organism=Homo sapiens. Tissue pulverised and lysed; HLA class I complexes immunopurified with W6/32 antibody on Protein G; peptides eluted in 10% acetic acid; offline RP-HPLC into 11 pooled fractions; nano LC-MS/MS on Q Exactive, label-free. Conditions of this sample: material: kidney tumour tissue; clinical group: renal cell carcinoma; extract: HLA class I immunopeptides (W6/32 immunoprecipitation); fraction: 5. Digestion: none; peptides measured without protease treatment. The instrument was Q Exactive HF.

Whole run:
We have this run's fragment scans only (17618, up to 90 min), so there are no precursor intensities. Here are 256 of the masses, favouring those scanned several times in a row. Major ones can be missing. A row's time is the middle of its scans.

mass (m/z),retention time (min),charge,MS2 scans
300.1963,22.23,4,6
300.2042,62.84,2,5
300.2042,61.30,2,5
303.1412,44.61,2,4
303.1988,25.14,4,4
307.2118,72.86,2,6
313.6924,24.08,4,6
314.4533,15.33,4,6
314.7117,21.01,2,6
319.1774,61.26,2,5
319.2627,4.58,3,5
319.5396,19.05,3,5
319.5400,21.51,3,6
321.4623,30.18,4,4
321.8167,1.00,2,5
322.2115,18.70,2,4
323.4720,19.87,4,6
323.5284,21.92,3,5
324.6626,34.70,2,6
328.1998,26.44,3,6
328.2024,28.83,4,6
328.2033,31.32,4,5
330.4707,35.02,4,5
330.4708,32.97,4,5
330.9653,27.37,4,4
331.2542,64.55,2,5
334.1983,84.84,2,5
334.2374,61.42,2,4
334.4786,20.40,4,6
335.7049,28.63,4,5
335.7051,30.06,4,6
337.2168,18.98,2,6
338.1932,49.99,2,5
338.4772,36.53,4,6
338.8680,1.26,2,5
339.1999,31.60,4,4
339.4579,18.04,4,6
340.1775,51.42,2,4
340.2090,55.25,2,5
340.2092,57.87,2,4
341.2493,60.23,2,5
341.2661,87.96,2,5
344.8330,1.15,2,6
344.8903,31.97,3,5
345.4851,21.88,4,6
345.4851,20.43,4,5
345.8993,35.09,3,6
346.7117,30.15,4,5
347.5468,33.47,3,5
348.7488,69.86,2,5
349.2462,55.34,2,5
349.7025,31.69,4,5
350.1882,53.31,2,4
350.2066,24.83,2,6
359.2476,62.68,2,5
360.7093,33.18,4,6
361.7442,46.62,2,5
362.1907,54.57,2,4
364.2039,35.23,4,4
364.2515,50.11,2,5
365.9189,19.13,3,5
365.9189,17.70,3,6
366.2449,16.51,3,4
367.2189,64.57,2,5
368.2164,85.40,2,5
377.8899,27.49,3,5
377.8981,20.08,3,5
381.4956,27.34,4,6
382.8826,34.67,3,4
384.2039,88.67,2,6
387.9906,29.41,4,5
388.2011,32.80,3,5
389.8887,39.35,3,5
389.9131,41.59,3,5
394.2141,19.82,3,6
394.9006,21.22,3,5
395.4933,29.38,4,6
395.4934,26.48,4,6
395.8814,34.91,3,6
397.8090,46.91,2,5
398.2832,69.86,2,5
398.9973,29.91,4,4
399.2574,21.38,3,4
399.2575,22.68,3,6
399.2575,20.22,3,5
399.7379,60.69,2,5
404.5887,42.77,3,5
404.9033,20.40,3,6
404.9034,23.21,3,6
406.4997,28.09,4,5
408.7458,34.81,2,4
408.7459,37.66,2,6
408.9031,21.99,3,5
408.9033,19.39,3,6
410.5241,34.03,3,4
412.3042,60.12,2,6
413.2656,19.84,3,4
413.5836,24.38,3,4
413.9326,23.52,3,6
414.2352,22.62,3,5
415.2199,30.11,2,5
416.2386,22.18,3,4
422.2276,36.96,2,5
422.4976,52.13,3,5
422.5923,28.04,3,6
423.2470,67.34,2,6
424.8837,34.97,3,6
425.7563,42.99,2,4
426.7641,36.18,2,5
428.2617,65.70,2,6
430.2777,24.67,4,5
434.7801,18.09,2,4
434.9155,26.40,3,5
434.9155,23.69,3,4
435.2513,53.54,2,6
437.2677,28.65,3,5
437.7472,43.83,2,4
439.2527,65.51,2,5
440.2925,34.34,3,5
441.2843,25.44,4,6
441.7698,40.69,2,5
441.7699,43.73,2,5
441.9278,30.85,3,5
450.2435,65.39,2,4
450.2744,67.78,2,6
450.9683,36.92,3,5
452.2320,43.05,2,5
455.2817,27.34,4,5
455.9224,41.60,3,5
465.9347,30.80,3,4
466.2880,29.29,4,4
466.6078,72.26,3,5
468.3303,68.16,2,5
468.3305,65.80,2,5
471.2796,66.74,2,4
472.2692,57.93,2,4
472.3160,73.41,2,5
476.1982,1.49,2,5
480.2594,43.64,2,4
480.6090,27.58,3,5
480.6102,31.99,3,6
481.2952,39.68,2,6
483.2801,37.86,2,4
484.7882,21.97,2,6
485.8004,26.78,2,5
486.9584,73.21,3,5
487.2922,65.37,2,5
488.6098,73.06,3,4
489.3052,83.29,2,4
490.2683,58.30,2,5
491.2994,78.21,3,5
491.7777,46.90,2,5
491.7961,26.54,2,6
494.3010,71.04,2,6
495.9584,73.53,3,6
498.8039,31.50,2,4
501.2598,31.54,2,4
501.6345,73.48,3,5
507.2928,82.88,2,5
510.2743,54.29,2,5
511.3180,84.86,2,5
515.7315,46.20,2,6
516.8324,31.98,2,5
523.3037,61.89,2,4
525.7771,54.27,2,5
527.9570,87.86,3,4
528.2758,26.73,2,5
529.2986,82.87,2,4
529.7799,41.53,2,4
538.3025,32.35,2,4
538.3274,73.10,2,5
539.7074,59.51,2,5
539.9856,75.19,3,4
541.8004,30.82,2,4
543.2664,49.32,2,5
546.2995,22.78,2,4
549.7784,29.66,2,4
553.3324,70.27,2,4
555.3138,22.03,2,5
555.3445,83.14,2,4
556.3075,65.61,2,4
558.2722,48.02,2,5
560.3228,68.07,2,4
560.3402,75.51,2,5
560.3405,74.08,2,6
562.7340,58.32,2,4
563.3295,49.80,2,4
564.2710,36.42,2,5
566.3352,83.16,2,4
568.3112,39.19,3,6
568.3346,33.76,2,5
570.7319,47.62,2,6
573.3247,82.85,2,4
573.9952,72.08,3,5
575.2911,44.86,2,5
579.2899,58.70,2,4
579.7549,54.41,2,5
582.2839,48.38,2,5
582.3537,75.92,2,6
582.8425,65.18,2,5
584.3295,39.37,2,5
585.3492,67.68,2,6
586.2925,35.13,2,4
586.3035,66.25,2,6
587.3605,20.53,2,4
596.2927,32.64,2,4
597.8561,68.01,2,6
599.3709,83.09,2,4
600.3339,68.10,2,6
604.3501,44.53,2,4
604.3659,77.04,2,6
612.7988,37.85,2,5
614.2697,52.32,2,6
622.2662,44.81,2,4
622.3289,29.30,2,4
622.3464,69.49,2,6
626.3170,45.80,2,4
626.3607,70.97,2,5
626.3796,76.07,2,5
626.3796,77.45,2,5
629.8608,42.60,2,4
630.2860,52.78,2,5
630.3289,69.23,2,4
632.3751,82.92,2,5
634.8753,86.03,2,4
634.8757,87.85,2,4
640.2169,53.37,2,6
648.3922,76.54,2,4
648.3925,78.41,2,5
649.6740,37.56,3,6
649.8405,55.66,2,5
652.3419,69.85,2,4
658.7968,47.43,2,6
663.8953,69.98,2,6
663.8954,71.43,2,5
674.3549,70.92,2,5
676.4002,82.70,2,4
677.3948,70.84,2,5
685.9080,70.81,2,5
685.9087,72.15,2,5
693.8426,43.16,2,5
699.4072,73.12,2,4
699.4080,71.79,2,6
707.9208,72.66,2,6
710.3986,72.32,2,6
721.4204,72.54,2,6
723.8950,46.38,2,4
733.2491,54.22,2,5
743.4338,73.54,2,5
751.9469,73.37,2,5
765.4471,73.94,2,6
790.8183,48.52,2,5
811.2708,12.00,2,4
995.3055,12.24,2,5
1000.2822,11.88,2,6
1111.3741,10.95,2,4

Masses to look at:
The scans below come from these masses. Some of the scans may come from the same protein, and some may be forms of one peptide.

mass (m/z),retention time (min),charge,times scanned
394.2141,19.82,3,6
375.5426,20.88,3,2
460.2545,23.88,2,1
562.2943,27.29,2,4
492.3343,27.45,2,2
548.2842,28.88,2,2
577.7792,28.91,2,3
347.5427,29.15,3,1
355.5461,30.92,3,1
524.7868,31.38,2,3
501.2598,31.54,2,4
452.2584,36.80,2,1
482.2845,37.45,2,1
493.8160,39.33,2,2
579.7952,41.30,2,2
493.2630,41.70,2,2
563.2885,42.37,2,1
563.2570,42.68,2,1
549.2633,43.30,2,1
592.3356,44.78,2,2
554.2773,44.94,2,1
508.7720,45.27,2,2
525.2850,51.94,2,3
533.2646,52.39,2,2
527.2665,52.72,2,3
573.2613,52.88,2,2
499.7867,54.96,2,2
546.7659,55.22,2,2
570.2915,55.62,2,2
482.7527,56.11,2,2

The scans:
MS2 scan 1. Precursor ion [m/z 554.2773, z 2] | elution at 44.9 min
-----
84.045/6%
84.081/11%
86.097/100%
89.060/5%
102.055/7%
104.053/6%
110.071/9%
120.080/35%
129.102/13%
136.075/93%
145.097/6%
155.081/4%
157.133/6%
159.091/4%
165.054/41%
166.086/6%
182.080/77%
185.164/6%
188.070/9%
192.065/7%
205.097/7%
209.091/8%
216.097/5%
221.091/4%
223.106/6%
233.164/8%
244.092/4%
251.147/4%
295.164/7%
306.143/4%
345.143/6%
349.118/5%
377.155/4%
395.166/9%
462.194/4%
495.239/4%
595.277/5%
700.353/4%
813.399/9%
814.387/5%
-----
Peptide: EQHISFALY, probability 0.99
Peak annotations:
84.045  immonium E-H2O
86.097  immonium L/I
102.055  a1
110.071  immonium H
120.080  immonium F
136.075  immonium Y
182.080  y1
251.147  internal-HI
295.164  y2
306.143  internal-SFA
377.155  b3-H2O
395.166  b3
595.277  b5

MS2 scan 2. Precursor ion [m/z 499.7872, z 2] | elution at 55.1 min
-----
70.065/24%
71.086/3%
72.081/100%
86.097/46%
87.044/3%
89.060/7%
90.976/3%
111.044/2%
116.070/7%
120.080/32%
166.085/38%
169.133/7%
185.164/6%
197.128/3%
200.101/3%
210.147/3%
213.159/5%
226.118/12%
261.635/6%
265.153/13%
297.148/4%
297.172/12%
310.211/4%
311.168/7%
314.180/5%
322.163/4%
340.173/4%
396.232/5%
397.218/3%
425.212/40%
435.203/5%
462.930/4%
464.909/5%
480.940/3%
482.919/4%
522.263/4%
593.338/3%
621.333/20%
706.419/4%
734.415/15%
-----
Peptide: PQAQPVLVF, probability 0.99
Peak annotations:
70.065  immonium P
72.081  immonium V
86.097  immonium L/I
120.080  immonium F
166.085  y1
169.133  internal-PV-CO
185.164  internal-VL-CO
197.128  internal-PV
200.101  internal-QA
213.159  internal-VL
226.118  b2
265.153  y2
310.211  internal-PVL
397.218  a4
425.212  b4
522.263  b5
593.338  a6
621.333  b6
706.419  a7
734.415  b7

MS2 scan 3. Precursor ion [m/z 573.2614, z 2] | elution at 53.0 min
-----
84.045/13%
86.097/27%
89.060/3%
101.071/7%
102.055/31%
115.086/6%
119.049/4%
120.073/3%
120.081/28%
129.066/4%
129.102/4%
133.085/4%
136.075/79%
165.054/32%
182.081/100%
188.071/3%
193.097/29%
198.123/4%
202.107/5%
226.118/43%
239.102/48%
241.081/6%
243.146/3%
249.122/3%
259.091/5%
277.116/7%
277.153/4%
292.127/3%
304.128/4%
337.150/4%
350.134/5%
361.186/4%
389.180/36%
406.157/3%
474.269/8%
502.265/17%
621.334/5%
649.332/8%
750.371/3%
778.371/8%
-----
Peptide: PQYLFEEGY, probability 0.99
Peak annotations:
84.045  immonium E-H2O
86.097  immonium L/I
101.071  immonium Q
102.055  immonium E
120.081  immonium F
136.075  immonium Y
182.081  y1
198.123  a2
226.118  b2
239.102  y2
241.081  internal-EE-H2O
249.122  internal-FE-CO
259.091  internal-EE
277.116  internal-FE
277.153  internal-YL
292.127  internal-QY
350.134  y3-H2O
361.186  a3
389.180  b3
406.157  internal-FEE
474.269  a4
502.265  b4
621.334  a5
649.332  b5
750.371  a6
778.371  b6

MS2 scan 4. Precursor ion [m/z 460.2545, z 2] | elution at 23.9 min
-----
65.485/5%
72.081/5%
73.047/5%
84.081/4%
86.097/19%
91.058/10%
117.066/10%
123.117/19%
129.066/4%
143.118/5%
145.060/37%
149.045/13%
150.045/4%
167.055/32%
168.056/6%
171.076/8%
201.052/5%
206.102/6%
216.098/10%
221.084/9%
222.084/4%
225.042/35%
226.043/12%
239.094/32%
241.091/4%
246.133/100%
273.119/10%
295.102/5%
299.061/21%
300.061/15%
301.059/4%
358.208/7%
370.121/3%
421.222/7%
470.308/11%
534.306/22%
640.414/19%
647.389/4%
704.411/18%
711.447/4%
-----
Peptide: SGAGILRM[Oxidation]V, probability 0.99
Peak annotations:
72.081  immonium V
86.097  immonium L/I
117.066  a2
145.060  b2
216.098  b3
273.119  b4
421.222  y3
470.308  y4-CH4SO
534.306  y4
640.414  y6-CH4SO
647.389  y5
704.411  y6
711.447  y7-CH4SO

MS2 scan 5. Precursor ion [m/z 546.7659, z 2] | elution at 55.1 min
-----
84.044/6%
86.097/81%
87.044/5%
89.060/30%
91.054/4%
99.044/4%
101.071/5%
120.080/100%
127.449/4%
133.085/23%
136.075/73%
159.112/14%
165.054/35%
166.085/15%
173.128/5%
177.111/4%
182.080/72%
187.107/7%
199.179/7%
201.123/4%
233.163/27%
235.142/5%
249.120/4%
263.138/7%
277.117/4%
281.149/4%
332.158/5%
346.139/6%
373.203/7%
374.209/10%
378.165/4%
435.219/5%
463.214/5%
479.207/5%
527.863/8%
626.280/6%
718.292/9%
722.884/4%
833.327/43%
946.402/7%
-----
Peptide: YVDTFVSVY, probability 0.99
Peak annotations:
120.080  immonium F
136.075  immonium Y
159.112  internal-VS-CO
182.080  y1
187.107  internal-VS
235.142  a2
249.120  internal-TF
263.138  b2
281.149  y2
378.165  b3
435.219  internal-TFVS
463.214  internal-VDTF
479.207  b4
626.280  b5

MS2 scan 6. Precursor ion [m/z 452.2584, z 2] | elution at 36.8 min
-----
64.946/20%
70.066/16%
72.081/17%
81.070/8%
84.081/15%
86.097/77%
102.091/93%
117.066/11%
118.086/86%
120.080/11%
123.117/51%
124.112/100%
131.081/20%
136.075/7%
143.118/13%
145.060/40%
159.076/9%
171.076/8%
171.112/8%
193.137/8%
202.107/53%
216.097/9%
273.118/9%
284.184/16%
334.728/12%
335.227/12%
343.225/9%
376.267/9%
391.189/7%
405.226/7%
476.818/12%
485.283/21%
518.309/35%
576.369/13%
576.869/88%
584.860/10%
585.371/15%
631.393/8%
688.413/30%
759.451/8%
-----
Relative to scan 4, this peptide measures about 15.99 Da lighter. Shared peaks include scan 4's b2, b3 and b4. Shifted by that mass: that scan's y3 to 405.226, y4 to 518.309, y5 to 631.393, y6 to 688.413.
Peptide: SGAGILRMV, probability 0.99
Peak annotations:
72.081  immonium V
86.097  immonium L/I
117.066  a2
118.086  y1
145.060  b2
216.097  b3
273.118  b4
405.226  y3
518.309  y4
631.393  y5
688.413  y6
759.451  y7

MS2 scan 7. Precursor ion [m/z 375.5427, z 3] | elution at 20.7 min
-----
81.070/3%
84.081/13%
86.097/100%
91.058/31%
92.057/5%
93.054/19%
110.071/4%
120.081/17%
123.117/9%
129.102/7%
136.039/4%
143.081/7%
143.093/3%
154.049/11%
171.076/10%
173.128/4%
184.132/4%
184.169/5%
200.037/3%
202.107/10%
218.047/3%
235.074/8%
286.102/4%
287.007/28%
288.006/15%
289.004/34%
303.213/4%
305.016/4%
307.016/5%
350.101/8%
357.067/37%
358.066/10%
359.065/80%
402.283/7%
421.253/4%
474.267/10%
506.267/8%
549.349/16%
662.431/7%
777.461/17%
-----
Peptide: ISM[Oxidation]DIFVRK, probability 0.99
Peak annotations:
84.081  immonium K-NH3
86.097  immonium L/I
120.081  immonium F
129.102  y1-H2O
173.128  a2
303.213  y2
350.101  internal-SM[Oxidation]D
402.283  y3
474.267  y8-CH4SO 2+
506.267  y8 2+
549.349  y4
662.431  y5
777.461  y6

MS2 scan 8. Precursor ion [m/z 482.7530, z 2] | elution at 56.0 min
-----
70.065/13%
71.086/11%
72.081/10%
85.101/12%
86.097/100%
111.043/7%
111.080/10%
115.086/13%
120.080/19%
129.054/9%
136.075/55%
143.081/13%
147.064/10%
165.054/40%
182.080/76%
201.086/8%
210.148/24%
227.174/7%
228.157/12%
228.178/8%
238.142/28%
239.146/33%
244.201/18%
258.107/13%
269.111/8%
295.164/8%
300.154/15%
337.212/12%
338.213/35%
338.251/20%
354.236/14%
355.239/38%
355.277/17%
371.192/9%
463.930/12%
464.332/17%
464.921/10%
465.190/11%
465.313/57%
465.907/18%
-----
Peptide: AADLVEALY, probability 0.99
Peak annotations:
72.081  immonium V
86.097  immonium L/I
115.086  a2
136.075  immonium Y
143.081  b2
182.080  y1
258.107  b3
295.164  y2
300.154  internal-ADL
371.192  b4

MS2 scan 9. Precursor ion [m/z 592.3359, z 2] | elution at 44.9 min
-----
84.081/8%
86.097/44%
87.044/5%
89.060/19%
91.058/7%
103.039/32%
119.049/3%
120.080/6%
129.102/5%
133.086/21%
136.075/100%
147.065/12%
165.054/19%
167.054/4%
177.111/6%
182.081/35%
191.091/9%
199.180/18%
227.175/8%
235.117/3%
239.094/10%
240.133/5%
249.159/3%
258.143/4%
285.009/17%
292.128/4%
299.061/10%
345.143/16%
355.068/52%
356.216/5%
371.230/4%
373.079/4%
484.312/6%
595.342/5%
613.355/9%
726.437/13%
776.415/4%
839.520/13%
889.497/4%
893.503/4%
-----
Peptide: LLEKEILYY, probability 0.99
Peak annotations:
84.081  immonium K-NH3
86.097  immonium L/I
136.075  immonium Y
182.081  y1
199.180  a2
227.175  b2
240.133  internal-EK-H2O
258.143  internal-EK
345.143  y2
356.216  b3
371.230  internal-LEK
484.312  b4
595.342  b5-H2O
613.355  b5
726.437  b6
839.520  b7

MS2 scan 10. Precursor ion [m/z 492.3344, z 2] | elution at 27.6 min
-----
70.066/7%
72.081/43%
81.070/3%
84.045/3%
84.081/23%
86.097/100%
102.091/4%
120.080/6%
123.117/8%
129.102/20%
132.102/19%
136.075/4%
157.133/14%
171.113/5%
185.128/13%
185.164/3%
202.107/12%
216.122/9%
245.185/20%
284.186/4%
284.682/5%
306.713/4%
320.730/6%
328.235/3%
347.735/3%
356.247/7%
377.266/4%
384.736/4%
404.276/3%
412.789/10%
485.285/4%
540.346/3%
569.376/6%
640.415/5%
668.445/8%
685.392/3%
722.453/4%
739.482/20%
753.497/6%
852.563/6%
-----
Peptide: KAKQLVALL, probability 0.98
Peak annotations:
72.081  immonium V
84.045  immonium Q-NH3
84.081  immonium K-NH3
86.097  immonium L/I
132.102  y1
157.133  internal-AL-CO
171.113  internal-VA
185.128  internal-AL
245.185  y2
328.235  b3
569.376  b5
668.445  b6
722.453  b7-NH3
739.482  b7
852.563  b8

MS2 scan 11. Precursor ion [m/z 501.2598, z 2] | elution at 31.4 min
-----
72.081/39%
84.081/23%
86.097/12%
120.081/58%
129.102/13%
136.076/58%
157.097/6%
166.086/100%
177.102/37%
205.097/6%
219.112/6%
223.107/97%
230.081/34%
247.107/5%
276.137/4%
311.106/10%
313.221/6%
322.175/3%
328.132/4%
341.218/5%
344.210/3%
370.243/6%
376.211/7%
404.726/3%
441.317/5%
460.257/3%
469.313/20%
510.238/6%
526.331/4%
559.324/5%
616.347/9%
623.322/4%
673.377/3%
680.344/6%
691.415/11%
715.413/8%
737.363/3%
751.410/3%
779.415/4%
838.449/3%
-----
Peptide: YM[Oxidation]KALGVGF, probability 0.98
Peak annotations:
72.081  immonium V
84.081  immonium K-NH3
86.097  immonium L/I
120.081  immonium F
129.102  internal-GV-CO
136.076  immonium Y
157.097  internal-GV
166.086  y1
205.097  y2-H2O
223.107  y2
247.107  b4-NH3 2+
276.137  internal-M[Oxidation]K
311.106  b2
313.221  internal-KAL
322.175  y3
341.218  internal-ALGV
370.243  internal-KALG
460.257  internal-M[Oxidation]KAL
510.238  b4
559.324  b5-CH4SO
616.347  b6-CH4SO
623.322  b5
680.344  b6
691.415  y7
715.413  b7-CH4SO
751.410  a7
779.415  b7
838.449  y8

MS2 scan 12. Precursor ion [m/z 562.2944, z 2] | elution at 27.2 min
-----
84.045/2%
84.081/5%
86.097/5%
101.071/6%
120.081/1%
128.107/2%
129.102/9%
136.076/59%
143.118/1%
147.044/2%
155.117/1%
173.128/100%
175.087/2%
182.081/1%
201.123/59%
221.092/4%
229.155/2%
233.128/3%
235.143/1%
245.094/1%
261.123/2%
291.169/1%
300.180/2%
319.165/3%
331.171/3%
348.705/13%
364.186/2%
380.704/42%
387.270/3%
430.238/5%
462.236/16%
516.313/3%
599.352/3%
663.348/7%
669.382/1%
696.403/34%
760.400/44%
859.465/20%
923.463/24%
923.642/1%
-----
Peptide: TVYPM[Oxidation]ERLV, probability 0.99
Peak annotations:
84.045  immonium E-H2O
86.097  immonium L/I
136.076  immonium Y
173.128  a2
201.123  b2
233.128  internal-YP-CO
245.094  internal-PM[Oxidation]
261.123  internal-YP
348.705  y6-CH4SO 2+
364.186  b3
380.704  y6 2+
387.270  y3
430.238  y7-CH4SO 2+
462.236  y7 2+
516.313  y4
599.352  y5-CH4SO
663.348  y5
696.403  y6-CH4SO
760.400  y6
859.465  y7-CH4SO
923.463  y7

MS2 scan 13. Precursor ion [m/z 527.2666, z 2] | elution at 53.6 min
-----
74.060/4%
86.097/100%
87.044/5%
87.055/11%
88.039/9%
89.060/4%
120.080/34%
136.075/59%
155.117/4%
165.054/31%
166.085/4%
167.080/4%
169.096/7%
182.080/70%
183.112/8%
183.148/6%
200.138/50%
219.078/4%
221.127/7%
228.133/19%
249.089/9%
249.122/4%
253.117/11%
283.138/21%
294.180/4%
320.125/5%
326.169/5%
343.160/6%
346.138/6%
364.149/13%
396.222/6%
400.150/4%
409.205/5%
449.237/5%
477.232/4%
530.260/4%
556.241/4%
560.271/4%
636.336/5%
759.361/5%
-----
Peptide: FTDLPANLY, probability 0.99
Peak annotations:
74.060  immonium T
86.097  immonium L/I
87.055  immonium N
88.039  immonium D
120.080  immonium F
136.075  immonium Y
169.096  internal-PA
182.080  y1
200.138  internal-NL-CO
221.127  a2
228.133  internal-NL
249.122  b2
283.138  internal-PAN
326.169  internal-DLP
346.138  b3-H2O
364.149  b3
396.222  internal-LPAN
409.205  y3
449.237  a4
477.232  b4
560.271  y5-NH3
759.361  b7

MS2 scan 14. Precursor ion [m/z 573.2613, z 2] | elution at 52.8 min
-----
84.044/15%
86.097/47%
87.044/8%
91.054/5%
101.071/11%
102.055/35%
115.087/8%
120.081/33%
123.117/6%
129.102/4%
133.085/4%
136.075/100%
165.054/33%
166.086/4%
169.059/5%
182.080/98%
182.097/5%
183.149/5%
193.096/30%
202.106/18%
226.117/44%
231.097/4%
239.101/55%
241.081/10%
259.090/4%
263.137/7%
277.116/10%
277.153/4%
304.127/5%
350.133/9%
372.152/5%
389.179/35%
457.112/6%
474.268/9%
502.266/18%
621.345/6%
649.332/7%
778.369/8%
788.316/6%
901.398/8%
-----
The same precursor as scan 3 and at about the same time. Recurring here: scan 3's b2, b3, b4, b5, b6, y1 and y2.
Peptide: PQYLFEEGY, probability 0.99
Peak annotations:
84.044  immonium E-H2O
86.097  immonium L/I
101.071  immonium Q
102.055  immonium E
120.081  immonium F
136.075  immonium Y
182.080  y1
226.117  b2
231.097  internal-EE-CO
239.101  y2
241.081  internal-EE-H2O
259.090  internal-EE
277.116  internal-FE
277.153  internal-YL
350.133  y3-H2O
372.152  b3-NH3
389.179  b3
474.268  a4
502.266  b4
621.345  a5
649.332  b5
778.369  b6

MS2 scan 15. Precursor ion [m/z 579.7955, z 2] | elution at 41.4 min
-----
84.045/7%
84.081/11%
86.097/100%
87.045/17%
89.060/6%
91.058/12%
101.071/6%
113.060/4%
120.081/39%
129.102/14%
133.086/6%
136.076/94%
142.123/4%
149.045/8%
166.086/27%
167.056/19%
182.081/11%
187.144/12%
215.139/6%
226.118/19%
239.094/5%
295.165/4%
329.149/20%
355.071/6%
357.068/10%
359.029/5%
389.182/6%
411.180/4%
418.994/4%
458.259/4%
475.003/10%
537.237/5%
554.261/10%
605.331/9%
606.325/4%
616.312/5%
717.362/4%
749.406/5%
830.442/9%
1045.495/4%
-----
Peptide: ITKDFPQYF, probability 0.99
Peak annotations:
84.045  immonium Q-NH3
84.081  immonium K-NH3
86.097  immonium L/I
101.071  immonium Q
120.081  immonium F
136.076  immonium Y
166.086  y1
187.144  a2
215.139  b2
226.118  internal-PQ
329.149  y2
389.182  internal-PQY
458.259  b4
537.237  y4-NH3
554.261  y4
605.331  b5
606.325  b5 iso1
830.442  b7
1045.495  y8

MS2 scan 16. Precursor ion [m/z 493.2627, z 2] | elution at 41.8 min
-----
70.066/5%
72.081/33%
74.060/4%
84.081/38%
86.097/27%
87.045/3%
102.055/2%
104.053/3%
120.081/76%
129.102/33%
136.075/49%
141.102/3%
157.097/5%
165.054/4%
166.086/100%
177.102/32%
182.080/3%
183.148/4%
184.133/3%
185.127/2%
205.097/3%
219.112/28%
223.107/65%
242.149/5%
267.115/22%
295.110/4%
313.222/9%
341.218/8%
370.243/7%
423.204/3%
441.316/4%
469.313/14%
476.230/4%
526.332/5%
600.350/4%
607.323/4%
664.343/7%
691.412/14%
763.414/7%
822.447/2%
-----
Compared with scan 11, this peptide measures about 15.99 Da lighter. The peaks in common include that scan's y1, y2 and y7. Moved by the same mass: scan 11's b2 to 295.110, b5 to 607.323, b6 to 664.343, b7 to 763.414, y8 to 822.447.
Peptide: YMKALGVGF, probability 0.99
Peak annotations:
72.081  immonium V
84.081  immonium K-NH3
86.097  immonium L/I
104.053  immonium M
120.081  immonium F
129.102  internal-GV-CO
136.075  immonium Y
157.097  internal-GV
166.086  y1
185.127  internal-AL
205.097  y2-H2O
223.107  y2
242.149  internal-ALG
267.115  a2
295.110  b2
313.222  internal-KAL
341.218  internal-ALGV
370.243  internal-KALG
423.204  b3
476.230  b4-H2O
607.323  b5
664.343  b6
691.412  y7
763.414  b7
822.447  y8

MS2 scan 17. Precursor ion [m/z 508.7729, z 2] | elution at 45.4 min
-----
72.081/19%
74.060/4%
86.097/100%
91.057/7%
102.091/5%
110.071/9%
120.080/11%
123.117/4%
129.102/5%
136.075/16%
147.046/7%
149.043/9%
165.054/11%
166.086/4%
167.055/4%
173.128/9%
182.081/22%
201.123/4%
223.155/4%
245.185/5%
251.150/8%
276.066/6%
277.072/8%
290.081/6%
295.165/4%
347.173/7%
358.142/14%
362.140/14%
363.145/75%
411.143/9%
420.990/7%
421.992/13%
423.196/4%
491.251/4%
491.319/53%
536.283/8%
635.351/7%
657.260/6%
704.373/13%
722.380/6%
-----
Peptide: HIGDIVSLY, probability 0.99
Peak annotations:
72.081  immonium V
86.097  immonium L/I
110.071  immonium H
136.075  immonium Y
173.128  internal-SL-CO
182.081  y1
201.123  internal-SL
223.155  a2
251.150  b2
295.165  y2
423.196  b4
536.283  b5
635.351  b6
704.373  b7-H2O
722.380  b7

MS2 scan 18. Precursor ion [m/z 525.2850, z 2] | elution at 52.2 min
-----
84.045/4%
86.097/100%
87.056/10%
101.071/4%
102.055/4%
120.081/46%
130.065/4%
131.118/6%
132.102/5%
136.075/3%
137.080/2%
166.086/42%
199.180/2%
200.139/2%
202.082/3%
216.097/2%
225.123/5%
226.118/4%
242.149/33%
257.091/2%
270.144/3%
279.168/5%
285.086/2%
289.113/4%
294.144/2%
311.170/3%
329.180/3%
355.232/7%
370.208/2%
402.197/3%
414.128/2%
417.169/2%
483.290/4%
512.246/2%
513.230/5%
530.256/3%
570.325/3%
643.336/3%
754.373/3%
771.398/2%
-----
Peptide: LQIQSSNLF, probability 0.99
Peak annotations:
84.045  immonium Q-NH3
86.097  immonium L/I
87.056  immonium N
101.071  immonium Q
120.081  immonium F
166.086  y1
202.082  internal-SN
216.097  internal-QS
225.123  b2-NH3
242.149  b2
279.168  y2
289.113  internal-SSN
311.170  internal-IQS-H2O
329.180  internal-IQS
355.232  b3
370.208  internal-QIQ
402.197  internal-SSNL
417.169  internal-QSSN
483.290  b4
570.325  b5
754.373  b7-NH3
771.398  b7

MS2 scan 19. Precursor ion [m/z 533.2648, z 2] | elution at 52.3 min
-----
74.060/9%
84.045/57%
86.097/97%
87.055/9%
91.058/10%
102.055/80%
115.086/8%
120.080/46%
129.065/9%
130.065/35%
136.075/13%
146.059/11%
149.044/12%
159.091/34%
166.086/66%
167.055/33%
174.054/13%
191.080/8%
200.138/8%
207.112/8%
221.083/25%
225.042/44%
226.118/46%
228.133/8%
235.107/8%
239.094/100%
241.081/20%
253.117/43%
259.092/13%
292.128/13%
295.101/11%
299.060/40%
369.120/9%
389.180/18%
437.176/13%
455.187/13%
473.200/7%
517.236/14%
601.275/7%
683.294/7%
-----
Peptide: EQNTLNISF, probability 0.90
Peak annotations:
74.060  immonium T
84.045  immonium E-H2O
86.097  immonium L/I
87.055  immonium N
102.055  a1
120.080  immonium F
166.086  y1
235.107  y2-H2O
241.081  b2-NH3
253.117  y2
455.187  b4-H2O
473.200  b4
683.294  b6-NH3

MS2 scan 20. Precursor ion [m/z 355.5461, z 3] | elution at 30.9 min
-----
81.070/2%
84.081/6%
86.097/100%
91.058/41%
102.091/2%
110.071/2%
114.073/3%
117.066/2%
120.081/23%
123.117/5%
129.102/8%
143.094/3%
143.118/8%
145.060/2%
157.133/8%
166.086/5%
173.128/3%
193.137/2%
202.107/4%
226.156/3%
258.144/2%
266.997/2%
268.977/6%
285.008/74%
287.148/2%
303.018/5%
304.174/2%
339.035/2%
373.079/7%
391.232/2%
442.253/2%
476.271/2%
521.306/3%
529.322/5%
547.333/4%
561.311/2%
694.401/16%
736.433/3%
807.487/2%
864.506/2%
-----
Peptide: ISGIFRPKF, probability 0.99
Peak annotations:
84.081  immonium K-NH3
86.097  immonium L/I
117.066  internal-SG-CO
120.081  immonium F
145.060  internal-SG
166.086  y1
173.128  a2
226.156  internal-PK
258.144  b3
304.174  internal-FR
391.232  y3
476.271  y8 2+
529.322  y4-H2O
547.333  y4
694.401  y5
807.487  y6
864.506  y7

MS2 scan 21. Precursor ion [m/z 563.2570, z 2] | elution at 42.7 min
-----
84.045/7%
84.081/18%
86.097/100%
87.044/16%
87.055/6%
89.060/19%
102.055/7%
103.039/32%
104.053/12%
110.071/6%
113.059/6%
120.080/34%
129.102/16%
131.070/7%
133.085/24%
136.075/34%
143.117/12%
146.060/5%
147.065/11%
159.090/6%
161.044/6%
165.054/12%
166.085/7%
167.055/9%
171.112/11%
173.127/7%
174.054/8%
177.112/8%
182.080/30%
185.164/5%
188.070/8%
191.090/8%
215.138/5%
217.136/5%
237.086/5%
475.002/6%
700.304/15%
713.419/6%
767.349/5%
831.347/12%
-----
Peptide: [Gln->pyro-Glu]-QM[Oxidation]DRAVMLY, probability 0.85
Peak annotations:
84.045  a1
86.097  immonium L/I
104.053  immonium M
136.075  immonium Y
182.080  y1
700.304  b6
767.349  b7-CH4SO
831.347  b7

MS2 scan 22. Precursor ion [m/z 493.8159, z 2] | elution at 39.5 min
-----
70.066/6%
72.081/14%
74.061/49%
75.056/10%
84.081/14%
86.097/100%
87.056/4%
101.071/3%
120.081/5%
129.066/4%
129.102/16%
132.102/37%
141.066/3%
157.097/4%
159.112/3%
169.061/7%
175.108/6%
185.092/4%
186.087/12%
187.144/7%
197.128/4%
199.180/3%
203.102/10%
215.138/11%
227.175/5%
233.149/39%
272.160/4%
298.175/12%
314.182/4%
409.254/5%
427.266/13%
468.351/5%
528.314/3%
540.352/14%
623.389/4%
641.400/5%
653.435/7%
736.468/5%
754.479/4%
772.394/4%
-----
Peptide: GQKLILTTL, probability 0.99
Peak annotations:
74.061  immonium T
84.081  immonium K-NH3
86.097  immonium L/I
101.071  immonium Q
132.102  y1
169.061  b2-NH3
175.108  internal-TT-CO
185.092  internal-TT-H2O
186.087  b2
199.180  internal-LI-CO
203.102  internal-TT
215.138  y2-H2O
227.175  internal-LI
233.149  y2
314.182  b3
409.254  b4-H2O
427.266  b4
468.351  internal-KLIL
540.352  b5
653.435  b6
736.468  b7-H2O
754.479  b7

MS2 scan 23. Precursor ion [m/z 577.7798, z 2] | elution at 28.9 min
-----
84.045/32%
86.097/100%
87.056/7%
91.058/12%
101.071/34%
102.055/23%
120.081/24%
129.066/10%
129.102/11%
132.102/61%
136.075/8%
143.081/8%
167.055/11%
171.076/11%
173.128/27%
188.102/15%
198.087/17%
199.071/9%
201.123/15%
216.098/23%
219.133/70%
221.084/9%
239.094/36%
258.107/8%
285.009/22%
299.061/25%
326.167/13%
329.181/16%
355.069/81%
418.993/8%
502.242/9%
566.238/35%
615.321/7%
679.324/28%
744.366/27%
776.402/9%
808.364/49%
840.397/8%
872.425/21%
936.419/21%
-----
Peptide: FRM[Oxidation]DIEQSL, probability 0.99
Peak annotations:
84.045  immonium E-H2O
86.097  immonium L/I
101.071  immonium Q
102.055  immonium E
120.081  immonium F
132.102  y1
188.102  internal-QS-CO
198.087  internal-QS-H2O
201.123  y2-H2O
216.098  internal-QS
219.133  y2
258.107  internal-EQ
329.181  y3-H2O
502.242  b4-CH4SO
566.238  b4
615.321  b5-CH4SO
679.324  b5
744.366  b6-CH4SO
808.364  b6
872.425  b7-CH4SO
936.419  b7

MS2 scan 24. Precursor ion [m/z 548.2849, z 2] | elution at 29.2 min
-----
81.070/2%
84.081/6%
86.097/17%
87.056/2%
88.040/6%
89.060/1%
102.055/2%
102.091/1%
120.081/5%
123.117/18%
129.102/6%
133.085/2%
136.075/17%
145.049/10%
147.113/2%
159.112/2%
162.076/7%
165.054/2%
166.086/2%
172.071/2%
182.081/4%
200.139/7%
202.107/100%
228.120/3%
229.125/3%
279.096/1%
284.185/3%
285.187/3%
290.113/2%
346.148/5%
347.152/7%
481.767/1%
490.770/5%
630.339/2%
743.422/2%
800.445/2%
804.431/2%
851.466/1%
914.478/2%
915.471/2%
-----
Peptide: NLM[Oxidation]RVLGNY, probability 0.99
Peak annotations:
86.097  immonium L/I
87.056  a1
136.075  immonium Y
182.081  y1
200.139  a2
279.096  y2-NH3
630.339  b5
743.422  b6
800.445  b7
804.431  y7-CH4SO
914.478  b8
915.471  b8 iso1

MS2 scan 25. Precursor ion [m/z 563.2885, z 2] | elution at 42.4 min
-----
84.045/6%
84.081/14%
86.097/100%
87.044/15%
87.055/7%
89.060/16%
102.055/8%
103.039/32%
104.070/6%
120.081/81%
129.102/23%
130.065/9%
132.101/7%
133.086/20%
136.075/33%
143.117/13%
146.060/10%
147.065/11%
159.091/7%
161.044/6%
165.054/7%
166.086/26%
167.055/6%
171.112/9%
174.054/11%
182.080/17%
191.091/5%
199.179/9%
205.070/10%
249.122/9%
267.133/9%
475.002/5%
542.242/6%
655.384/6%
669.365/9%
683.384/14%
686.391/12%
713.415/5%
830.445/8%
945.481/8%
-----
Peptide: GQRDLLFNY, probability 0.99
Peak annotations:
84.045  immonium Q-NH3
86.097  immonium L/I
87.055  immonium N
120.081  immonium F
136.075  immonium Y
182.080  y1
655.384  a6
669.365  y5
683.384  b6
830.445  b7

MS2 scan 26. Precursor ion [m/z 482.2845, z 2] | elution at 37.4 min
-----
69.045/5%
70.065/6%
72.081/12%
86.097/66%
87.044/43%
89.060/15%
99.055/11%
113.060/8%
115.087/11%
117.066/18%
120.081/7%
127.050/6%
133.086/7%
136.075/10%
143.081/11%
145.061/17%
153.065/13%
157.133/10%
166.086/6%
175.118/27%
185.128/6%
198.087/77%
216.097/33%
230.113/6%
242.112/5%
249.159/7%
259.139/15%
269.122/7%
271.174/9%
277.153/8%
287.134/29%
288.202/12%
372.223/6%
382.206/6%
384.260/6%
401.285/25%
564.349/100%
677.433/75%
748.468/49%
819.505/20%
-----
Peptide: GSAALYLLR, probability 0.99
Peak annotations:
86.097  immonium L/I
115.087  internal-AA-CO
117.066  a2
127.050  b2-H2O
136.075  immonium Y
143.081  internal-AA
145.061  b2
157.133  internal-AL-CO
175.118  y1
185.128  internal-AL
198.087  b3-H2O
216.097  b3
230.113  internal-SAA
249.159  internal-LY-CO
259.139  a4
269.122  b4-H2O
271.174  y2-NH3
277.153  internal-LY
287.134  b4
288.202  y2
382.206  b5-H2O
384.260  y3-NH3
401.285  y3
564.349  y4
677.433  y5
748.468  y6
819.505  y7

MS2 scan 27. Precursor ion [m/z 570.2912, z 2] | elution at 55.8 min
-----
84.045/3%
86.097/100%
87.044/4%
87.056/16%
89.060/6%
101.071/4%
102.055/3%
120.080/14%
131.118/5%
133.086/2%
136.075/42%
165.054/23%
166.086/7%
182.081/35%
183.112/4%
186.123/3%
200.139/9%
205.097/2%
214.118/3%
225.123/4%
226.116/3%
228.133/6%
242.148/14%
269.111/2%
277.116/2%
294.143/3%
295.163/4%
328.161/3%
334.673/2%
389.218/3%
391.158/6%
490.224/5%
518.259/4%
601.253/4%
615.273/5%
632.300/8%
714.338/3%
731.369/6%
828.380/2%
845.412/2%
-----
Peptide: IQFENVNIY, probability 0.99
Peak annotations:
84.045  immonium E-H2O
86.097  immonium L/I
87.056  immonium N
101.071  immonium Q
102.055  immonium E
120.080  immonium F
136.075  immonium Y
182.081  y1
186.123  internal-NV-CO
200.139  internal-NI-CO
214.118  internal-NV
225.123  b2-NH3
228.133  internal-NI
242.148  b2
277.116  internal-FE
295.163  y2
328.161  internal-NVN
389.218  b3
391.158  internal-FEN
490.224  internal-FENV
518.259  b4
615.273  b5-NH3
632.300  b5
714.338  b6-NH3
731.369  b6
828.380  b7-NH3
845.412  b7

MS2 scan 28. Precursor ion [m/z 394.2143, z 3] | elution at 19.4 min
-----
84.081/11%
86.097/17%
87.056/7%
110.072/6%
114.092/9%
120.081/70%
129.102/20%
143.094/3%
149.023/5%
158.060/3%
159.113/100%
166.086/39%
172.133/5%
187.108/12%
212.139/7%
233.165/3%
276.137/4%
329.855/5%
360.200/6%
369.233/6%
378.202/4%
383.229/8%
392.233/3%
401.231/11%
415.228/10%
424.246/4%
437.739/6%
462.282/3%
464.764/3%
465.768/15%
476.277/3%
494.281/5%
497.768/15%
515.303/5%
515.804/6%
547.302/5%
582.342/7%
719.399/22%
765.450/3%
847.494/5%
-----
Peptide: SVM[Oxidation]KHRFLF, probability 0.99
Peak annotations:
84.081  immonium K-NH3
86.097  immonium L/I
110.072  immonium H
120.081  immonium F
159.113  a2
166.086  y1
187.108  b2
276.137  internal-M[Oxidation]K
360.200  y5 2+
378.202  b6 2+
424.246  y6 2+
465.768  y7-CH4SO 2+
497.768  y7 2+
515.303  y8-CH4SO 2+
515.804  y8-CH4SO 2+ iso1
547.302  y8 2+
582.342  y4
719.399  y5
847.494  y6

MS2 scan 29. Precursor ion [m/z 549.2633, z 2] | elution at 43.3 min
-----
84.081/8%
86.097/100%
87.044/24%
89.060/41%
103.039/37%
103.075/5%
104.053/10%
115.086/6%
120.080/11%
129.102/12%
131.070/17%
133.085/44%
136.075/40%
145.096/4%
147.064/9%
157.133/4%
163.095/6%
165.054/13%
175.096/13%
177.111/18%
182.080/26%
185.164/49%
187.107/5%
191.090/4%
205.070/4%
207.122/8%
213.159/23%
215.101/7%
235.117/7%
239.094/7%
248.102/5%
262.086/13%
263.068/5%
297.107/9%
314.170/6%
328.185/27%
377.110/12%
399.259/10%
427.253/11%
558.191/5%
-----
Peptide: IVDVINM[Oxidation]DY, probability 0.99
Peak annotations:
86.097  immonium L/I
104.053  immonium M
136.075  immonium Y
182.080  y1
185.164  a2
187.107  internal-VD-CO
213.159  b2
215.101  internal-VD
262.086  internal-NM[Oxidation]
263.068  internal-M[Oxidation]D
297.107  y2
314.170  internal-VDV
328.185  b3
377.110  internal-NM[Oxidation]D
399.259  a4
427.253  b4

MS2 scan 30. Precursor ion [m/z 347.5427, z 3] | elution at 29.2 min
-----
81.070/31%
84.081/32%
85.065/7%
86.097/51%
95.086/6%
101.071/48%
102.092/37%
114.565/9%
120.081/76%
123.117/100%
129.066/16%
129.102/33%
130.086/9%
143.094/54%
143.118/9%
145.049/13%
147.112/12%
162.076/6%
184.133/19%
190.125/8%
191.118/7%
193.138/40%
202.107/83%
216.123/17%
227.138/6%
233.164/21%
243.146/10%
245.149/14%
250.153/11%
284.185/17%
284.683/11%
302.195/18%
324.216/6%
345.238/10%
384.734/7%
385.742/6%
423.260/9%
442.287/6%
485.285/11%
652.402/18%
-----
Peptide: GAFLTKYLK, probability 0.99
Peak annotations:
84.081  immonium K-NH3
86.097  immonium L/I
101.071  a2
120.081  immonium F
129.066  b2
129.102  y1-H2O
130.086  y1-NH3
147.112  y1
423.260  y3
652.402  y5

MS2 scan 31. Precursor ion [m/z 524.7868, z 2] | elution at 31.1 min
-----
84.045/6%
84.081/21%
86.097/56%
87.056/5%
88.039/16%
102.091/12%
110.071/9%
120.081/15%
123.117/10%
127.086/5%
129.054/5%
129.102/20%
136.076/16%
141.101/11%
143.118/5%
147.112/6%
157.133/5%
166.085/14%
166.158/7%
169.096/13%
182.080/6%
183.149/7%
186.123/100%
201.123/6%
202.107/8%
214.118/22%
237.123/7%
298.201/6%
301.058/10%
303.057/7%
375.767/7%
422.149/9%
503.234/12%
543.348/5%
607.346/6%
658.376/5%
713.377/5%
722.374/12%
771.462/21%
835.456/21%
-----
Peptide: NVLDIM[Oxidation]VTK, probability 0.99
Peak annotations:
84.081  immonium K-NH3
86.097  immonium L/I
87.056  a1
88.039  immonium D
129.102  y1-H2O
147.112  y1
186.123  a2
201.123  internal-VT
214.118  b2
543.348  y5-CH4SO
607.346  y5
658.376  y6-CH4SO
722.374  y6
771.462  y7-CH4SO
835.456  y7

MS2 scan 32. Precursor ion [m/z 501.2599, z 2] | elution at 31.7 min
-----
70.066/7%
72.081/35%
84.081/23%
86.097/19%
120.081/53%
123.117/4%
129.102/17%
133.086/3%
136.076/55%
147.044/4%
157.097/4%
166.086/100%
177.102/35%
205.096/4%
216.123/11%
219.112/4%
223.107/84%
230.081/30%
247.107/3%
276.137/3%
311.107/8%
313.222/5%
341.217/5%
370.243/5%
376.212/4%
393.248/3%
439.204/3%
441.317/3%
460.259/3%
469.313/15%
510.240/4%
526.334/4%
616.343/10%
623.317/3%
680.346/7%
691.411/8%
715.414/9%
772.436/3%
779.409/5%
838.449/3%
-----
Same precursor as scan 11 and at about the same time. Recurring here: that scan's b4, b5, b6, b7, y1, y2, y7 and y8.
Peptide: YM[Oxidation]KALGVGF, probability 0.99
Peak annotations:
72.081  immonium V
84.081  immonium K-NH3
86.097  immonium L/I
120.081  immonium F
129.102  internal-GV-CO
136.076  immonium Y
157.097  internal-GV
166.086  y1
205.096  y2-H2O
223.107  y2
247.107  b4-NH3 2+
276.137  internal-M[Oxidation]K
311.107  b2
313.222  internal-KAL
341.217  internal-ALGV
370.243  internal-KALG
439.204  b3
460.259  internal-M[Oxidation]KAL
510.240  b4
616.343  b6-CH4SO
623.317  b5
680.346  b6
691.411  y7
715.414  b7-CH4SO
772.436  b8-CH4SO
779.409  b7
838.449  y8

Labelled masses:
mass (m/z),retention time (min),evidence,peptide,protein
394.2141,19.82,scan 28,SVM[Oxidation]KHRFLF,GOT1
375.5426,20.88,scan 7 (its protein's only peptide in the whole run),ISM[Oxidation]DIFVRK,KDM4C (rests on one peptide)
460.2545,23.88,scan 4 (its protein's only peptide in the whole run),SGAGILRM[Oxidation]V,SNX2 (rests on one peptide)
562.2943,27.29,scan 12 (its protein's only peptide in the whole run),TVYPM[Oxidation]ERLV,LIMD2 (rests on one peptide)
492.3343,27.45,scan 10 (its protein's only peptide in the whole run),KAKQLVALL,EPN1 (rests on one peptide)
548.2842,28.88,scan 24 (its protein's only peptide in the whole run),NLM[Oxidation]RVLGNY,GNL3L (rests on one peptide)
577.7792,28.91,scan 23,FRM[Oxidation]DIEQSL,SMARCA1
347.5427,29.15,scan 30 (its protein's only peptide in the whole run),GAFLTKYLK,RDH5 (rests on one peptide)
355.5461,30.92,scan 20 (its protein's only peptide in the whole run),ISGIFRPKF,FES (rests on one peptide)
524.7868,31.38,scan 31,NVLDIM[Oxidation]VTK,ITPR3
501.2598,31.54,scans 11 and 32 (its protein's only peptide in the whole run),YM[Oxidation]KALGVGF,FABP7 (rests on one peptide)
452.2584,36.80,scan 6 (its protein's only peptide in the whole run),SGAGILRMV,SNX2 (rests on one peptide)
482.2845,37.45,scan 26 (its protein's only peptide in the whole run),GSAALYLLR,NDUFA4L2 (rests on one peptide)
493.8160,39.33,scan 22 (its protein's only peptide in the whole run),GQKLILTTL,LIN54 (rests on one peptide)
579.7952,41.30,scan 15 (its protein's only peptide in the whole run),ITKDFPQYF,ANK3 (rests on one peptide)
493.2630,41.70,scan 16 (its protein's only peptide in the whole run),YMKALGVGF,FABP7 (rests on one peptide)
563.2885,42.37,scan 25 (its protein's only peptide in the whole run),GQRDLLFNY,ATP8B1 (rests on one peptide)
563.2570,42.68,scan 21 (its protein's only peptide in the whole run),[Gln->pyro-Glu]-QM[Oxidation]DRAVMLY,IFT140 (rests on one peptide)
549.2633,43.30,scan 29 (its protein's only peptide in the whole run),IVDVINM[Oxidation]DY,SAMHD1 (rests on one peptide)
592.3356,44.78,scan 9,LLEKEILYY,SMARCA1
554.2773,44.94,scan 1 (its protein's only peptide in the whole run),EQHISFALY,NBPF9 (or a close relative) (rests on one peptide)
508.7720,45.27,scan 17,HIGDIVSLY,ITPR3
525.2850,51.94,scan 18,LQIQSSNLF,ITGAV
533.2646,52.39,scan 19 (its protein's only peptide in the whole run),EQNTLNISF,GOLGA4 (rests on one peptide)
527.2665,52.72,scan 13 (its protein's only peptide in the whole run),FTDLPANLY,RANBP10 (rests on one peptide)
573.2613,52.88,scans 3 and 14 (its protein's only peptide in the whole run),PQYLFEEGY,DHX16 (rests on one peptide)
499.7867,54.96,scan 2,PQAQPVLVF,GOT1
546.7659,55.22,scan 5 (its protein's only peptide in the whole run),YVDTFVSVY,MFSD13A (rests on one peptide)
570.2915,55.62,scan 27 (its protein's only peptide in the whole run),IQFENVNIY,APBB1IP (rests on one peptide)
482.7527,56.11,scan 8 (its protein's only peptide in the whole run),AADLVEALY,EBF2 (or a close relative) (rests on one peptide)

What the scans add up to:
- Scans 2 and 28: 2 peptides of Aspartate aminotransferase, cytoplasmic (GOT1, P17174). These scans cover residues 11-19 and 211-219 of its 413 residues.
- Scans 9 and 23: 2 peptides of SWI/SNF-related matrix-associated actin-dependent regulator of chromatin subfamily A member 1 (SMARCA1, P28370). These scans cover residues 706-714 and 787-795 of its 1042 residues.
- Scans 17 and 31: 2 peptides of Inositol 1,4,5-trisphosphate-gated calcium channel ITPR3 (ITPR3, Q14573). These scans cover residues 9-17 and 492-500 of its 2671 residues.